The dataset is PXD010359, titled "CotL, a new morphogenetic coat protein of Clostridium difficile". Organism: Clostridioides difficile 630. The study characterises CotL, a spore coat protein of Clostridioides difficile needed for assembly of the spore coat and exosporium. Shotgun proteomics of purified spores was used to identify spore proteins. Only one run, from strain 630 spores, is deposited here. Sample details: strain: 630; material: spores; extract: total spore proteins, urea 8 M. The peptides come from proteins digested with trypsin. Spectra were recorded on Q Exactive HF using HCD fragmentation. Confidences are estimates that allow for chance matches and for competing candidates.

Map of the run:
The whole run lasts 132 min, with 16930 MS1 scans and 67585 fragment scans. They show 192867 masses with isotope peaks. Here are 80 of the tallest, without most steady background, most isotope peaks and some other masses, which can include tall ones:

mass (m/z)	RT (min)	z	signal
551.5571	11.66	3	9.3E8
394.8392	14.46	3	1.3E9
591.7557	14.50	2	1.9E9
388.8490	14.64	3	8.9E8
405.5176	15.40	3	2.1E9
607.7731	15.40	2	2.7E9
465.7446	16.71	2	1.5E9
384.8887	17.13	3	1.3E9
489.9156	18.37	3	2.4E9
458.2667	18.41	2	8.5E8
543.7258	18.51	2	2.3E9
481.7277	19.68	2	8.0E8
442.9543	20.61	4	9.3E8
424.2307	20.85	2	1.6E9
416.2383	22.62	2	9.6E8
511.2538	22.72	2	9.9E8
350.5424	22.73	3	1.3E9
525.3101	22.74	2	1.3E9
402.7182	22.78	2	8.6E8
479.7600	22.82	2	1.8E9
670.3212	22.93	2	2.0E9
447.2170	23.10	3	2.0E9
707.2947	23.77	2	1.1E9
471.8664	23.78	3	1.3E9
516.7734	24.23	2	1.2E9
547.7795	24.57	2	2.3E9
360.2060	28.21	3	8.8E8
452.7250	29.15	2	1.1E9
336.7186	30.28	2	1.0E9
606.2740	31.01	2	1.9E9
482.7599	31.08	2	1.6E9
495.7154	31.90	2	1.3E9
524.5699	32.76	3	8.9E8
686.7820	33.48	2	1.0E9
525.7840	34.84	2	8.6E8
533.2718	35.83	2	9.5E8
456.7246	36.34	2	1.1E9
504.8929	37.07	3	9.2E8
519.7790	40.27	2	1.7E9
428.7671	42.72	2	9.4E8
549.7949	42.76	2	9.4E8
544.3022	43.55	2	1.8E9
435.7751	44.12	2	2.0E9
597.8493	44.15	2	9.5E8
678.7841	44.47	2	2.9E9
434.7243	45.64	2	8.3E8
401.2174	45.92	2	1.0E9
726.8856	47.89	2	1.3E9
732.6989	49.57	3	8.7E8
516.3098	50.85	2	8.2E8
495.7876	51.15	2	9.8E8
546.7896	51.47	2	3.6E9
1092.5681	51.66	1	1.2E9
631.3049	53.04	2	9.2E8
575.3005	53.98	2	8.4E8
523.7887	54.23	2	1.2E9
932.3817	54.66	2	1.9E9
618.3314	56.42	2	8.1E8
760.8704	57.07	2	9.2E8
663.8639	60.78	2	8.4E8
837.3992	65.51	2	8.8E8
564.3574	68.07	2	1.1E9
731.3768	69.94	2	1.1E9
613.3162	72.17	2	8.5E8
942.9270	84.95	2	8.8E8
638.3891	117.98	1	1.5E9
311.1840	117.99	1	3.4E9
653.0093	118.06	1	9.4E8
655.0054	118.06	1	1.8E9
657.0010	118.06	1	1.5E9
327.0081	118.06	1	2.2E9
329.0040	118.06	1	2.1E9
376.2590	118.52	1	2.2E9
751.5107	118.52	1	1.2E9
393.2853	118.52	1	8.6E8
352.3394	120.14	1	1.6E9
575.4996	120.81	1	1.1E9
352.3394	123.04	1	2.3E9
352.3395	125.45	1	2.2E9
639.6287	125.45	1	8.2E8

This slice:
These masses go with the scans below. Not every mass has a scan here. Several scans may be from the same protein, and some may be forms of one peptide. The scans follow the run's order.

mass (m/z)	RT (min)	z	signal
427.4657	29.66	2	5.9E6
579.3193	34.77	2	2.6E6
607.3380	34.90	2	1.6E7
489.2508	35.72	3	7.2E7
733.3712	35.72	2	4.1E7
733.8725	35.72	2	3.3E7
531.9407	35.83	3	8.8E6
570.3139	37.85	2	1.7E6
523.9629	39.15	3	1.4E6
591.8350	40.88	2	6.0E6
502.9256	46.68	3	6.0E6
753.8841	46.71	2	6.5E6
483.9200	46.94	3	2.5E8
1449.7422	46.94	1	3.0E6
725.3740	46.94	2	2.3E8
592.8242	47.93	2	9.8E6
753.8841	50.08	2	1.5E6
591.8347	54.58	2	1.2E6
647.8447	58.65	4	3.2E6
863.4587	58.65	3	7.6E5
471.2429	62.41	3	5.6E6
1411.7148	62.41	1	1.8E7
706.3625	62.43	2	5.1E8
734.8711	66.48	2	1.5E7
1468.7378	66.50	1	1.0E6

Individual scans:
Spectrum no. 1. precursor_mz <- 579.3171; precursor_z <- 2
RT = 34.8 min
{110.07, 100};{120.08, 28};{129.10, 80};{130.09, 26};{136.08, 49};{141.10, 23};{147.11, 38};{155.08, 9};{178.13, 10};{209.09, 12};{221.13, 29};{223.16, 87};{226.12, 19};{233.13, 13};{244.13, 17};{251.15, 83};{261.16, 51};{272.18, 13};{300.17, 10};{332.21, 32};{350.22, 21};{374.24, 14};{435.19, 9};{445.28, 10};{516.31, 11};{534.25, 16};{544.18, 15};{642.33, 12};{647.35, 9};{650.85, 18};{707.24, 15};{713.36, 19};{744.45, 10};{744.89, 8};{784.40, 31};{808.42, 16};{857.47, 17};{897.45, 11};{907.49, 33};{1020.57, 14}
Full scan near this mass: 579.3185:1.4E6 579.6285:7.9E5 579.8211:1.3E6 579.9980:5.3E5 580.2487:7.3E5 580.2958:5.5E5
Peak assignments: 110.07 is Imm-H, 129.10 is y1-H2O, 130.09 is y1-NH3, 136.08 is Imm-Y, 147.11 is y1, 223.16 is a2, 244.13 is y2-NH3, 251.15 is b2, 261.16 is y2, 332.21 is b3-H2O, 350.22 is b3, 374.24 is y3, 435.19 is YQ(deam)AA internal, 445.28 is y4, 516.31 is y5, 642.33 is b5, 713.36 is b6, 784.40 is b7, 808.42 is y7, 907.49 is y8, 1020.57 is y9
Top candidate: HLVYQ(deam)AAINK - 0.98
Source protein: Butyryl-CoA dehydrogenase (bcd2, Q18AQ1)

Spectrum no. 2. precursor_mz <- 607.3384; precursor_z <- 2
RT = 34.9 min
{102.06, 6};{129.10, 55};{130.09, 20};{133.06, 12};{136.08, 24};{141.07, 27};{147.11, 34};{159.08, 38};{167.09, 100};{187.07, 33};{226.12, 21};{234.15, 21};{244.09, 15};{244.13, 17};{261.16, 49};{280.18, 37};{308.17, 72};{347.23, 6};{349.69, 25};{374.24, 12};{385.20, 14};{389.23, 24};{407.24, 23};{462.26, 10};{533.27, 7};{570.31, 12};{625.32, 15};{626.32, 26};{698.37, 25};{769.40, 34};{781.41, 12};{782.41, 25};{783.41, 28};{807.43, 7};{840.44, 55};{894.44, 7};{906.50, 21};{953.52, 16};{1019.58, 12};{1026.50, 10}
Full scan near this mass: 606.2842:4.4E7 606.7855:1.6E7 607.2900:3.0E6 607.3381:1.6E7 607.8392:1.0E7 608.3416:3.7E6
Compared with scan 1, the neutral mass is about 56.04 Da heavier. The peaks in common include that scan's y1, y2 and y3. Shifted by that mass: scan 1's b5 to 698.37, b6 to 769.40, b7 to 840.44.
Peak assignments: 129.10 is y1-H2O, 130.09 is y1-NH3, 136.08 is Imm-Y, 147.11 is y1, 167.09 is a1, 244.13 is y2-NH3, 261.16 is y2, 280.18 is a2, 308.17 is b2, 349.69 is b5^2, 374.24 is y3, 385.20 is b6^2, 389.23 is b3-H2O, 407.24 is b3, 570.31 is b4, 698.37 is b5, 769.40 is b6, 807.43 is y7, 840.44 is b7, 906.50 is y8, 953.52 is b8, 1019.58 is y9
Top candidate: H(cam)LVYQAAINK - 0.80; else (cam)-HLVYQAAINK - 0.10
The peaks do not settle the modification site.
Source protein: Butyryl-CoA dehydrogenase (bcd2, Q18AQ1)

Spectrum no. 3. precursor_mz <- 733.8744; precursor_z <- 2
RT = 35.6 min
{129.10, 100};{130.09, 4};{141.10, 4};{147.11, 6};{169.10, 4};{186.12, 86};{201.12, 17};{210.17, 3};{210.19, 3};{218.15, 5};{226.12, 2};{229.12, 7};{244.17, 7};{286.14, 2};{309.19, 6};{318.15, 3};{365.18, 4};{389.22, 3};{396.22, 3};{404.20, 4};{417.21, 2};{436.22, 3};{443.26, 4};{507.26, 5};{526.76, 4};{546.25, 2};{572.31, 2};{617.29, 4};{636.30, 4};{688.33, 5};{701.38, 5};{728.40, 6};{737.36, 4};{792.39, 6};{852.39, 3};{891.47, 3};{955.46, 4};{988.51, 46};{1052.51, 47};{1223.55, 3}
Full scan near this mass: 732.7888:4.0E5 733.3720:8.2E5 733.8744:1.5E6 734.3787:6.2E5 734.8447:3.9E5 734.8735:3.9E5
Peak assignments: 129.10 is y1-H2O, 130.09 is y1-NH3, 147.11 is y1, 201.12 is a2, 218.15 is y2, 229.12 is b2, 286.14 is b3, 318.15 is PYG internal, 365.18 is y3, 389.22 is KPY internal, 396.22 is b4-H2O, 417.21 is PYGV internal, 436.22 is y4, 443.26 is y5-CH4SO, 507.26 is y5, 526.76 is y10^2, 546.25 is PYGVE internal, 572.31 is y6-CH4SO, 617.29 is PYGVEA internal, 636.30 is y6, 701.38 is prec-CH4SO^2, 728.40 is y8-CH4SO, 792.39 is y8, 955.46 is y9, 988.51 is y10-CH4SO, 1052.51 is y10
Top candidate: DLGKPYGVEAAM(ox)AK with an M+1 precursor - 0.99
Source protein: Butyryl-CoA dehydrogenase (bcd2, Q18AQ1)

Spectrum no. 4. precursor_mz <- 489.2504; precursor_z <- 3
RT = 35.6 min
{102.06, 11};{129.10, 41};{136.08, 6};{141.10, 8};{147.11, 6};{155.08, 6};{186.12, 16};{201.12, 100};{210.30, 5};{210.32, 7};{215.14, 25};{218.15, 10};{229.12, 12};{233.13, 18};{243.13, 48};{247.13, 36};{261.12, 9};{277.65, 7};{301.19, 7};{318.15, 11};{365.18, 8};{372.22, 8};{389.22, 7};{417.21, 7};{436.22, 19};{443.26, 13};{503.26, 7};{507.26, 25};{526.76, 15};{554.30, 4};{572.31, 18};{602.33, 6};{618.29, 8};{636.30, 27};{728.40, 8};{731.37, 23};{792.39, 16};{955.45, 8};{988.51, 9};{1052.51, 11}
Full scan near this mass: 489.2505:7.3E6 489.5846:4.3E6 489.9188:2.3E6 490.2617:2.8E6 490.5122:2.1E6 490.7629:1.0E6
Peak assignments: 102.06 is Imm-E, 129.10 is y1-H2O, 136.08 is Imm-Y, 147.11 is y1, 186.12 is GK internal, 201.12 is a2, 218.15 is y2, 229.12 is b2, 233.13 is PY-CO internal, 261.12 is PY internal, 301.19 is y3-CH4SO, 318.15 is PYG internal, 365.18 is y3, 372.22 is y4-CH4SO, 389.22 is KPY internal, 417.21 is PYGV internal, 436.22 is y4, 443.26 is y5-CH4SO, 507.26 is y5, 526.76 is y10^2, 572.31 is y6-CH4SO, 618.29 is y6-H2O, 636.30 is y6, 728.40 is y8-CH4SO, 731.37 is b7, 792.39 is y8, 955.45 is y9, 988.51 is y10-CH4SO, 1052.51 is y10
Top candidate: DLGKPYGVEAAM(ox)AK - 0.99
Source protein: Butyryl-CoA dehydrogenase (bcd2, Q18AQ1)

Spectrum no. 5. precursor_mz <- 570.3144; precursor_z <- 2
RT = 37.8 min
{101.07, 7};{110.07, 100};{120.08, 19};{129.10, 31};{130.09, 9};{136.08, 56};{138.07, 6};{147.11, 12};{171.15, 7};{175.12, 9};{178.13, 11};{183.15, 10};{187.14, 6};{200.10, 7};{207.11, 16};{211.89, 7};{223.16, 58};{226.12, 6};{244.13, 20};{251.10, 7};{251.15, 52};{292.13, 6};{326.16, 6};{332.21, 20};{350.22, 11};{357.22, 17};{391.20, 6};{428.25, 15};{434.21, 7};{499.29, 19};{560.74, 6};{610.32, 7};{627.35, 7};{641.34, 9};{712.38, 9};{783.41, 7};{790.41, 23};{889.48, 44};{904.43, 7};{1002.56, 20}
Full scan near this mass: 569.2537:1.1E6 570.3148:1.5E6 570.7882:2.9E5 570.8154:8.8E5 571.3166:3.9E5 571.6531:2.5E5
Compared with scan 1, this peptide measures about 18.01 Da lighter. The peaks in common include scan 1's b2, b3 and y1. Shifted by that mass: that scan's y7 to 790.41, y8 to 889.48, y9 to 1002.56.
Peak assignments: 101.07 is Imm-Q, 110.07 is Imm-H, 129.10 is y1-H2O, 130.09 is y1-NH3, 136.08 is Imm-Y, 147.11 is y1, 200.10 is QA internal, 223.16 is a2, 226.12 is y2-H2O, 244.13 is y2, 251.15 is b2, 292.13 is YQ internal, 332.21 is b3-H2O, 350.22 is b3, 357.22 is y3, 391.20 is VYQ internal, 428.25 is y4, 434.21 is YQAA internal, 499.29 is y5, 610.32 is y6-NH3, 627.35 is y6, 641.34 is b5, 712.38 is b6, 783.41 is b7, 790.41 is y7, 889.48 is y8, 1002.56 is y9
Top candidate: HLVYQAAIN(-nh3)K - 0.75
Source protein: Butyryl-CoA dehydrogenase (bcd2, Q18AQ1), if the peptide is right

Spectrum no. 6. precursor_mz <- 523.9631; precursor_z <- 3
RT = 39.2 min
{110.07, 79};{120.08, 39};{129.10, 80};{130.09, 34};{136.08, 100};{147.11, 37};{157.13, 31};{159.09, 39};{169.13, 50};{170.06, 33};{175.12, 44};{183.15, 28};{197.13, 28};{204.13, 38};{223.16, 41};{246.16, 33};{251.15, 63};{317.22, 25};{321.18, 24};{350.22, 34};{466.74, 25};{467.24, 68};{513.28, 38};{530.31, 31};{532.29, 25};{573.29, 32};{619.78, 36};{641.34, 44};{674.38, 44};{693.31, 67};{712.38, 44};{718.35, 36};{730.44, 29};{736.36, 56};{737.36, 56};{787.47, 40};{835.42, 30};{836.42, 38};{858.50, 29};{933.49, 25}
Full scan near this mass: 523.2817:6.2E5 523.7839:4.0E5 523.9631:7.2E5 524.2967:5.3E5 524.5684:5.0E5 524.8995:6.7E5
Against scan 1, the neutral mass is about 412.25 Da heavier. Shared peaks include scan 1's b2, b3 and y1.
Peak assignments: 110.07 is Imm-H, 129.10 is y1-H2O, 130.09 is y1-NH3, 136.08 is Imm-Y, 147.11 is y1, 204.13 is y2, 223.16 is a2, 251.15 is b2, 317.22 is y3, 321.18 is b5^2, 350.22 is b3, 513.28 is b4, 641.34 is b5, 674.38 is y6, 712.38 is b6, 787.47 is y7, 858.50 is y8
Top candidate: HLVYQAAINKDLGK - 0.99
Source protein: Butyryl-CoA dehydrogenase (bcd2, Q18AQ1)

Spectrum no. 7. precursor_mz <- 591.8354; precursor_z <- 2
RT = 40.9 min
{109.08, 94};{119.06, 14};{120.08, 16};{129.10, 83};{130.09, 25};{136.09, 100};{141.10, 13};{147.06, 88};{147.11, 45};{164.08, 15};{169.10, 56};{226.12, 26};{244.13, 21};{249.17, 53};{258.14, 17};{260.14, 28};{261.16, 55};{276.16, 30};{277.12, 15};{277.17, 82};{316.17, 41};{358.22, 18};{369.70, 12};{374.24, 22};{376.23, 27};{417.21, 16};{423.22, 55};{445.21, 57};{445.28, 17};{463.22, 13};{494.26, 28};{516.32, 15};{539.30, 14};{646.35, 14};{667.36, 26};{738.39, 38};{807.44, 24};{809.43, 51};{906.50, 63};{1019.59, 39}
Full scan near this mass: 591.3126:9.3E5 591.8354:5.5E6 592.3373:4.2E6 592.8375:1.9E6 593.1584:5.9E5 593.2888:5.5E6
Relative to scan 1, this peptide measures about 25.04 Da heavier. Recurring here: that scan's y1, y2, y3, y4 and y5. Moved by the same mass: that scan's b5 to 667.36, b6 to 738.39, b7 to 809.43.
Peak assignments: 129.10 is y1-H2O, 130.09 is y1-NH3, 136.09 is a1, 147.11 is y1, 164.08 is b1, 244.13 is y2-NH3, 249.17 is a2, 261.16 is y2, 277.17 is b2, 358.22 is b3-H2O, 369.70 is b6^2, 374.24 is y3, 376.23 is b3, 445.28 is y4, 516.32 is y5, 539.30 is b4, 667.36 is b5, 738.39 is b6, 807.44 is y7, 809.43 is b7, 906.50 is y8, 1019.59 is y9
Top candidate: (+26)-HLVYQAAINK - 0.75
Source protein: Butyryl-CoA dehydrogenase (bcd2, Q18AQ1), if the peptide is right

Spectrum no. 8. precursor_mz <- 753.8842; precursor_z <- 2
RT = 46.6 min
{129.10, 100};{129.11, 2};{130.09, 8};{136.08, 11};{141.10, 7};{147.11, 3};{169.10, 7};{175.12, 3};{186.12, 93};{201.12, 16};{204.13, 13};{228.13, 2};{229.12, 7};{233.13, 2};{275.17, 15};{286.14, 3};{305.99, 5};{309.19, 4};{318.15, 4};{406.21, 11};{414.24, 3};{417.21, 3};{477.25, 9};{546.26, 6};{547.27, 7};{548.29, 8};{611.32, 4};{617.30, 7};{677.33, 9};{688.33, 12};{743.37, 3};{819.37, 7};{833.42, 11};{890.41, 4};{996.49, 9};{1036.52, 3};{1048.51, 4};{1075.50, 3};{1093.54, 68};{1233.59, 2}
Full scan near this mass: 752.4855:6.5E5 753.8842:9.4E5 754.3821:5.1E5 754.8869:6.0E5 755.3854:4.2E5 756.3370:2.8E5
Against scan 4, this peptide measures about 41.02 Da heavier. Shared peaks include scan 4's b2. Shifted by that mass: that scan's y3 to 406.21, y4 to 477.25, y5 to 548.29, y6 to 677.33, y8 to 833.42.
Peak assignments: 136.08 is Imm-Y, 186.12 is y1-H2O, 201.12 is a2, 204.13 is y1, 229.12 is b2, 275.17 is y2, 286.14 is b3, 318.15 is PYG internal, 406.21 is y3, 414.24 is b4, 417.21 is y8^2, 477.25 is y4, 546.26 is PYGVE internal, 547.27 is y10^2, 548.29 is y5, 611.32 is y11^2, 617.30 is PYGVEA internal, 677.33 is y6, 833.42 is y8, 996.49 is y9, 1093.54 is y10
Top candidate: DLGKPYGVEAAMAK(cam) - 0.60; else DLGKPYGVEAAM(cam)AK - 0.10
The peaks do not settle the modification site.
Source protein: Butyryl-CoA dehydrogenase (bcd2, Q18AQ1), if the peptide is right

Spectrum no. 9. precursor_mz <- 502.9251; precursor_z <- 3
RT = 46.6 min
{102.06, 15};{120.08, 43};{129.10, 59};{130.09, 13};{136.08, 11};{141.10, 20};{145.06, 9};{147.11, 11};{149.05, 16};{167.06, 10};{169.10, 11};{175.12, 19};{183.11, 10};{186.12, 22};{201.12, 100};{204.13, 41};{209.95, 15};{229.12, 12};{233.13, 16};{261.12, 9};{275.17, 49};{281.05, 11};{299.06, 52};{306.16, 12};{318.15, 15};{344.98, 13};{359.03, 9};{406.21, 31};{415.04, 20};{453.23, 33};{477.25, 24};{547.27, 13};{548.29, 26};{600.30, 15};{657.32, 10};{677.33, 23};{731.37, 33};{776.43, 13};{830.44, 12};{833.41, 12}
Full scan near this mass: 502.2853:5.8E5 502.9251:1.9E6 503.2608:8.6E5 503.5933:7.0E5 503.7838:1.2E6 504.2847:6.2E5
Peak assignments: 102.06 is Imm-E, 129.10 is y1-H2O, 130.09 is y1-NH3, 136.08 is Imm-Y, 147.11 is y1, 201.12 is a2, 229.12 is b2, 318.15 is PYG internal, 406.21 is y3, 477.25 is y4, 547.27 is y10^2, 548.29 is y5, 657.32 is b6-NH3, 677.33 is y6, 731.37 is b7, 830.44 is b8
Top candidate: DLGKPYGVEAAM(cam)AK - 0.40; else DLGKPYGVEAAMAK(cam) - 0.15
The peaks do not settle the modification site.
Source protein: Butyryl-CoA dehydrogenase (bcd2, Q18AQ1), if the peptide is right

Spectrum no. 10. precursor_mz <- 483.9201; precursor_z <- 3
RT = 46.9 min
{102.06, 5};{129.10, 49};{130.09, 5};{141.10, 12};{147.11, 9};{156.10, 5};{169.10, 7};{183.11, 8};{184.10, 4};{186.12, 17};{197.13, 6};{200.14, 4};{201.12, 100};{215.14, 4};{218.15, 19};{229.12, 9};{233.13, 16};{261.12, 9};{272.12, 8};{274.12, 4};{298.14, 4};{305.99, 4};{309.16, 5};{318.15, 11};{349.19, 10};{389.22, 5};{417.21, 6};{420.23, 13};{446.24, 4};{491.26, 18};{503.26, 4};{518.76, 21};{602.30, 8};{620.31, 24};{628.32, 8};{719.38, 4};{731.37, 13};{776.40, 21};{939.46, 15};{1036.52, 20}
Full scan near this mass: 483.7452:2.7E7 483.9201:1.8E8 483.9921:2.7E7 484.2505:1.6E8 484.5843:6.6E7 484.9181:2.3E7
Relative to scan 4, the neutral mass is about 15.99 Da lighter. Recurring here: scan 4's b2, b7, y1 and y2. Moved by the same mass: scan 4's y3 to 349.19, y4 to 420.23, y5 to 491.26, y6 to 620.31, y8 to 776.40.
Peak assignments: 102.06 is Imm-E, 129.10 is y1-H2O, 130.09 is y1-NH3, 147.11 is y1, 186.12 is GK internal, 200.14 is y2-H2O, 201.12 is a2, 218.15 is y2, 229.12 is b2, 233.13 is PY-CO internal, 261.12 is PY internal, 272.12 is EAA internal, 274.12 is AAM internal, 318.15 is PYG internal, 349.19 is y3, 389.22 is KPY internal, 417.21 is PYGV internal, 420.23 is y4, 446.24 is GKPY internal, 491.26 is y5, 518.76 is y10^2, 602.30 is y6-H2O, 620.31 is y6, 719.38 is y7, 731.37 is b7, 776.40 is y8, 939.46 is y9, 1036.52 is y10
Top candidate: DLGKPYGVEAAMAK - 0.99
Source protein: Butyryl-CoA dehydrogenase (bcd2, Q18AQ1)

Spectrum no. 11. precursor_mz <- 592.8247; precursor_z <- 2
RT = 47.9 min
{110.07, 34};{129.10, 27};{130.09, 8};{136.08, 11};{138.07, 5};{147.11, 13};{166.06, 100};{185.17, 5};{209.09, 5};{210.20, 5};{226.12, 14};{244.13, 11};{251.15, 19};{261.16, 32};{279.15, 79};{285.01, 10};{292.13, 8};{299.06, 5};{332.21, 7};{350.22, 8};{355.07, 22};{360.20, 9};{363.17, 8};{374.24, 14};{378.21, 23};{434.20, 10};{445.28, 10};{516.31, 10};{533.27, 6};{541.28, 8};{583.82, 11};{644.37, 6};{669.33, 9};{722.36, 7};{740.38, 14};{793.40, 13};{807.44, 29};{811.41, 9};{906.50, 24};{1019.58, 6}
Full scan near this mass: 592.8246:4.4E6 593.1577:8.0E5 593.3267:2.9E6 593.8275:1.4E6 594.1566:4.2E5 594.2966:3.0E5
Against scan 1, this peptide measures about 27.02 Da heavier. The peaks in common include scan 1's y1, y2, y3, y4 and y5. Moved by the same mass: scan 1's b5 to 669.33, b6 to 740.38, b7 to 811.41.
Peak assignments: 110.07 is Imm-H, 129.10 is y1-H2O, 130.09 is y1-NH3, 136.08 is Imm-Y, 138.07 is a1, 147.11 is y1, 166.06 is b1, 244.13 is y2-NH3, 251.15 is a2, 261.16 is y2, 279.15 is b2, 292.13 is YQ internal, 350.22 is a3, 360.20 is b3-H2O, 363.17 is YQA internal, 374.24 is y3, 378.21 is b3, 434.20 is YQAA internal, 445.28 is y4, 516.31 is y5, 541.28 is b4, 583.82 is prec-H2O^2, 644.37 is y6, 669.33 is b5, 722.36 is b6-H2O, 740.38 is b6, 793.40 is b7-H2O, 807.44 is y7, 811.41 is b7, 906.50 is y8, 1019.58 is y9
Top candidate: (fo)-HLVYQAAINK - 0.85
Source protein: Butyryl-CoA dehydrogenase (bcd2, Q18AQ1)

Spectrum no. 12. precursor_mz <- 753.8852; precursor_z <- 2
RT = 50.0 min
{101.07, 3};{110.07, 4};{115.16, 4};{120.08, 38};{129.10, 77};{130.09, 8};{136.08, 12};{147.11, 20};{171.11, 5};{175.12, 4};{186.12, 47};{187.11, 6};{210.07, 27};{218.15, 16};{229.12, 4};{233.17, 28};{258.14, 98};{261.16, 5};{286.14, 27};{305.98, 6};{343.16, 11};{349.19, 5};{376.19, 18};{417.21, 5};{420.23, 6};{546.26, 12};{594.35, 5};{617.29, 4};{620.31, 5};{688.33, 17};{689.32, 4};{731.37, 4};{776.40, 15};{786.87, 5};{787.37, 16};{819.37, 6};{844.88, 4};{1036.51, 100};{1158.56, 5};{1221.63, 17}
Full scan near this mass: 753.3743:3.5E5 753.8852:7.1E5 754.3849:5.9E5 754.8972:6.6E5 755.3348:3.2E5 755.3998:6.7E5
Compared with scan 10, this peptide measures about 57.02 Da heavier. The peaks in common include that scan's y1, y2, y3, y4, y6, y8 and y10. Shifted by that mass: scan 10's b2 to 286.14.
Peak assignments: 129.10 is y1-H2O, 130.09 is y1-NH3, 136.08 is Imm-Y, 147.11 is y1, 171.11 is LG internal, 186.12 is GK internal, 218.15 is y2, 229.12 is VE internal, 258.14 is a2, 286.14 is b2, 343.16 is b3, 349.19 is y3, 420.23 is y4, 546.26 is PYGVE internal, 620.31 is y6, 731.37 is b6, 776.40 is y8, 1036.51 is y10, 1221.63 is y12
Top candidate: (cam)-DLGKPYGVEAAMAK - 0.55; else DLGK(cam)PYGVEAAMAK - 0.05; else D(cam)LGKPYGVEAAMAK - 0.05
The peaks do not settle the modification site.
Source protein: Butyryl-CoA dehydrogenase (bcd2, Q18AQ1), if the peptide is right

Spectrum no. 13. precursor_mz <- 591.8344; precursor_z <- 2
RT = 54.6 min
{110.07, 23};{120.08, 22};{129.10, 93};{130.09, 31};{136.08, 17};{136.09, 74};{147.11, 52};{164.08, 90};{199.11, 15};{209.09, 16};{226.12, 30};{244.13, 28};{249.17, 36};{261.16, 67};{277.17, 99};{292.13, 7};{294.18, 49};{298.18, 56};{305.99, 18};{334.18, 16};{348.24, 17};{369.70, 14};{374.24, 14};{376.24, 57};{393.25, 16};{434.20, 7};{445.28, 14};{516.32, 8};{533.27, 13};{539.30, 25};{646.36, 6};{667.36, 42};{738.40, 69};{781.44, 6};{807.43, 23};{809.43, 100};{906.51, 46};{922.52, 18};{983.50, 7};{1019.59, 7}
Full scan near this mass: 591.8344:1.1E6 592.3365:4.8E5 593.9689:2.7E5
Against scan 11, this peptide measures about 1.98 Da lighter. Shared peaks include that scan's y1, y2, y3, y4, y5, y7, y8 and y9. Shifted by that mass: scan 11's b1 to 164.08, b2 to 277.17, b3 to 376.24, b4 to 539.30, b5 to 667.36.
Peak assignments: 110.07 is Imm-H, 129.10 is y1-H2O, 130.09 is y1-NH3, 136.08 is Imm-Y, 136.09 is a1, 147.11 is y1, 164.08 is b1, 244.13 is y2-NH3, 249.17 is a2, 261.16 is y2, 277.17 is b2, 292.13 is YQ internal, 334.18 is b5^2, 348.24 is a3, 369.70 is b6^2, 374.24 is y3, 376.24 is b3, 434.20 is YQAA internal, 445.28 is y4, 516.32 is y5, 539.30 is b4, 667.36 is b5, 738.40 is b6, 781.44 is a7, 807.43 is y7, 809.43 is b7, 906.51 is y8, 922.52 is b8, 1019.59 is y9
Top candidate: (+26)-HLVYQAAINK - 0.85
Source protein: Butyryl-CoA dehydrogenase (bcd2, Q18AQ1)

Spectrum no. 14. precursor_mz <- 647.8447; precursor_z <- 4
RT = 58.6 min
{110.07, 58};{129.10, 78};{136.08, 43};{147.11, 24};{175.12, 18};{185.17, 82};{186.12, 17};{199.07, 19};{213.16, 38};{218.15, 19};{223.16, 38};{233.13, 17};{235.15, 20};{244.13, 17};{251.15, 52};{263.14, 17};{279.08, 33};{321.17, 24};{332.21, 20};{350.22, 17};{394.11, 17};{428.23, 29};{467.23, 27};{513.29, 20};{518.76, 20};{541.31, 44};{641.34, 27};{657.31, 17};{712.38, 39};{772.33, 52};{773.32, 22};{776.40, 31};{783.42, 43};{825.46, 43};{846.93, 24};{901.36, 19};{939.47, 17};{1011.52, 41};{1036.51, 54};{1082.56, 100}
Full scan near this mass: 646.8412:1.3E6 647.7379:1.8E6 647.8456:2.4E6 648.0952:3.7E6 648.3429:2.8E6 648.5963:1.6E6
Relative to scan 1, the neutral mass is about 1430.73 Da heavier. Recurring here: that scan's b2, b3 and y1.
Peak assignments: 110.07 is Imm-H, 129.10 is y1-H2O, 136.08 is Imm-Y, 147.11 is y1, 185.17 is LV-CO internal, 186.12 is GK internal, 213.16 is LV internal, 218.15 is y2, 223.16 is a2, 235.15 is VY-CO internal, 244.13 is N(deam)K internal, 251.15 is b2, 263.14 is VY internal, 321.17 is b5^2, 332.21 is b3-H2O, 350.22 is b3, 513.29 is b4, 518.76 is y10^2, 641.34 is b5, 712.38 is b6, 776.40 is y8, 783.42 is b7, 825.46 is b15^2, 846.93 is y16^2, 939.47 is y9, 1011.52 is b9, 1036.51 is y10
Top candidate: HLVYQAAIN(deam)KDLGKPYGVEAAMAK - 0.95
Source protein: Butyryl-CoA dehydrogenase (bcd2, Q18AQ1)

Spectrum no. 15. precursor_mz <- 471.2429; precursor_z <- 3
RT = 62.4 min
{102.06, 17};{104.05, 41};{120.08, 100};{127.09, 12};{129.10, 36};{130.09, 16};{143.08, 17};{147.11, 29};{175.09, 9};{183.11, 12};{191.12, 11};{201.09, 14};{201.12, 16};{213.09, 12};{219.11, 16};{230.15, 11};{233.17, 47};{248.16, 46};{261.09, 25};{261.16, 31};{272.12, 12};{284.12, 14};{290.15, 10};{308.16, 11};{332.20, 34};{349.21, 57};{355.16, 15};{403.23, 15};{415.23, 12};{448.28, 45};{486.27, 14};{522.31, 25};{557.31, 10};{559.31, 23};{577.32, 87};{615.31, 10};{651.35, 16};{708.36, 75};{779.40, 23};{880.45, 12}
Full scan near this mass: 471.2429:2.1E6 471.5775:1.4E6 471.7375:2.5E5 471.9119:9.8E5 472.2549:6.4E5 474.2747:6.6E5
Peak assignments: 102.06 is Imm-E, 104.05 is Imm-M, 120.08 is Imm-F, 129.10 is y1-H2O, 130.09 is y1-NH3, 143.08 is AA internal, 147.11 is y1, 183.11 is VT-H2O internal, 191.12 is FA-CO internal, 201.09 is AE internal, 201.12 is VT internal, 219.11 is FA internal, 230.15 is y2-H2O, 233.17 is a2, 248.16 is y2, 261.09 is ME internal, 261.16 is b2, 272.12 is AAE internal, 290.15 is FAA internal, 332.20 is b3, 349.21 is y3, 403.23 is b4, 448.28 is y4, 559.31 is y5-H2O, 577.32 is y5, 615.31 is b6-H2O, 708.36 is y6, 779.40 is y7, 880.45 is y8
Top candidate: LFAAETAMEVTTK - 0.99
Source protein: Butyryl-CoA dehydrogenase (bcd2, Q18AQ1)

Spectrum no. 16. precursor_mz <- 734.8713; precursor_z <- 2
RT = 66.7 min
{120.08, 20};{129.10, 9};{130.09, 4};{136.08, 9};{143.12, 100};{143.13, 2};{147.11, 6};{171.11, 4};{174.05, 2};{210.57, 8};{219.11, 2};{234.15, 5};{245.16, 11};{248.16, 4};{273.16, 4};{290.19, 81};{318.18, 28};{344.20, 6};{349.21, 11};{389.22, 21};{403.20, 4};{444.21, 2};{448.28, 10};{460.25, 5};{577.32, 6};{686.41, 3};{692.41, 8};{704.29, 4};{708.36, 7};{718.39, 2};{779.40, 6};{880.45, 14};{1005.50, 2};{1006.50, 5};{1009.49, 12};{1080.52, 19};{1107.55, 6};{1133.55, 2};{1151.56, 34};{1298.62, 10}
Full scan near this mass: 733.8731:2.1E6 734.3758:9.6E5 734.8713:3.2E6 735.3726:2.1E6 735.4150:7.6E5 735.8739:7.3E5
Relative to scan 15, this peptide measures about 57.02 Da heavier. The peaks in common include scan 15's y1, y2, y3, y4, y5, y6, y7 and y8. Shifted by that mass: scan 15's b2 to 318.18, b3 to 389.22, b4 to 460.25.
Peak assignments: 120.08 is Imm-F, 129.10 is y1-H2O, 130.09 is y1-NH3, 143.12 is a1, 147.11 is y1, 171.11 is b1, 219.11 is FA internal, 248.16 is y2, 290.19 is a2, 318.18 is b2, 349.21 is y3, 389.22 is b3, 448.28 is y4, 460.25 is b4, 577.32 is y5, 708.36 is y6, 779.40 is y7, 880.45 is y8, 1009.49 is y9, 1080.52 is y10, 1133.55 is y11-H2O, 1151.56 is y11, 1298.62 is y12
Top candidate: (cam)-LFAAETAMEVTTK - 0.85
Source protein: Butyryl-CoA dehydrogenase (bcd2, Q18AQ1)

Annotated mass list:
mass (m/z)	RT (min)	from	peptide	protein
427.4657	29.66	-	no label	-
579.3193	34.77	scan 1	HLVYQ(deam)AAINK	bcd2
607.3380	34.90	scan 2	H(cam)LVYQAAINK (site uncertain)	bcd2
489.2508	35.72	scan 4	DLGKPYGVEAAM(ox)AK	bcd2
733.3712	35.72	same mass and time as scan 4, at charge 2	DLGKPYGVEAAM(ox)AK	bcd2
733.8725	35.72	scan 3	DLGKPYGVEAAM(ox)AK with an M+1 precursor	bcd2
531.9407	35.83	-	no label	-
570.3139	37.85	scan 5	HLVYQAAIN(-nh3)K (uncertain)	bcd2, if the peptide is right
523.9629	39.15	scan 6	HLVYQAAINKDLGK	bcd2
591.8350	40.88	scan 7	(+26)-HLVYQAAINK (uncertain)	bcd2, if the peptide is right
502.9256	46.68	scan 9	DLGKPYGVEAAM(cam)AK (only a guess)	bcd2, if the peptide is right
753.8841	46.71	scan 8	DLGKPYGVEAAMAK(cam) (uncertain)	bcd2, if the peptide is right
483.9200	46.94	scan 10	DLGKPYGVEAAMAK	bcd2
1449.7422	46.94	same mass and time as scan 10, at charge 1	DLGKPYGVEAAMAK	bcd2
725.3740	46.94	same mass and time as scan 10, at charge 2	DLGKPYGVEAAMAK	bcd2
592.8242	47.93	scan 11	(fo)-HLVYQAAINK	bcd2
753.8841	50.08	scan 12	(cam)-DLGKPYGVEAAMAK (uncertain)	bcd2, if the peptide is right
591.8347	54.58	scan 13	(+26)-HLVYQAAINK	bcd2
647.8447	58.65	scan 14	HLVYQAAIN(deam)KDLGKPYGVEAAMAK	bcd2
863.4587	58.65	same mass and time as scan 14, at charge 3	HLVYQAAIN(deam)KDLGKPYGVEAAMAK	bcd2
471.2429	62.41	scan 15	LFAAETAMEVTTK	bcd2
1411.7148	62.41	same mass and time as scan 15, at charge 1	LFAAETAMEVTTK	bcd2
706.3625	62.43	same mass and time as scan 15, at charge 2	LFAAETAMEVTTK	bcd2
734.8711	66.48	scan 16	(cam)-LFAAETAMEVTTK	bcd2
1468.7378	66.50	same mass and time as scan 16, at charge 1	(cam)-LFAAETAMEVTTK	bcd2

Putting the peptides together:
- Scans 1, 2, 3, 4, 6, 10, 11, 13, 14, 15 and 16: 5 peptides of Butyryl-CoA dehydrogenase (bcd2, Q18AQ1). These scans cover residues 296-332 of its 378 residues. Scans 5, 7, 8, 9 and 12 may belong here too.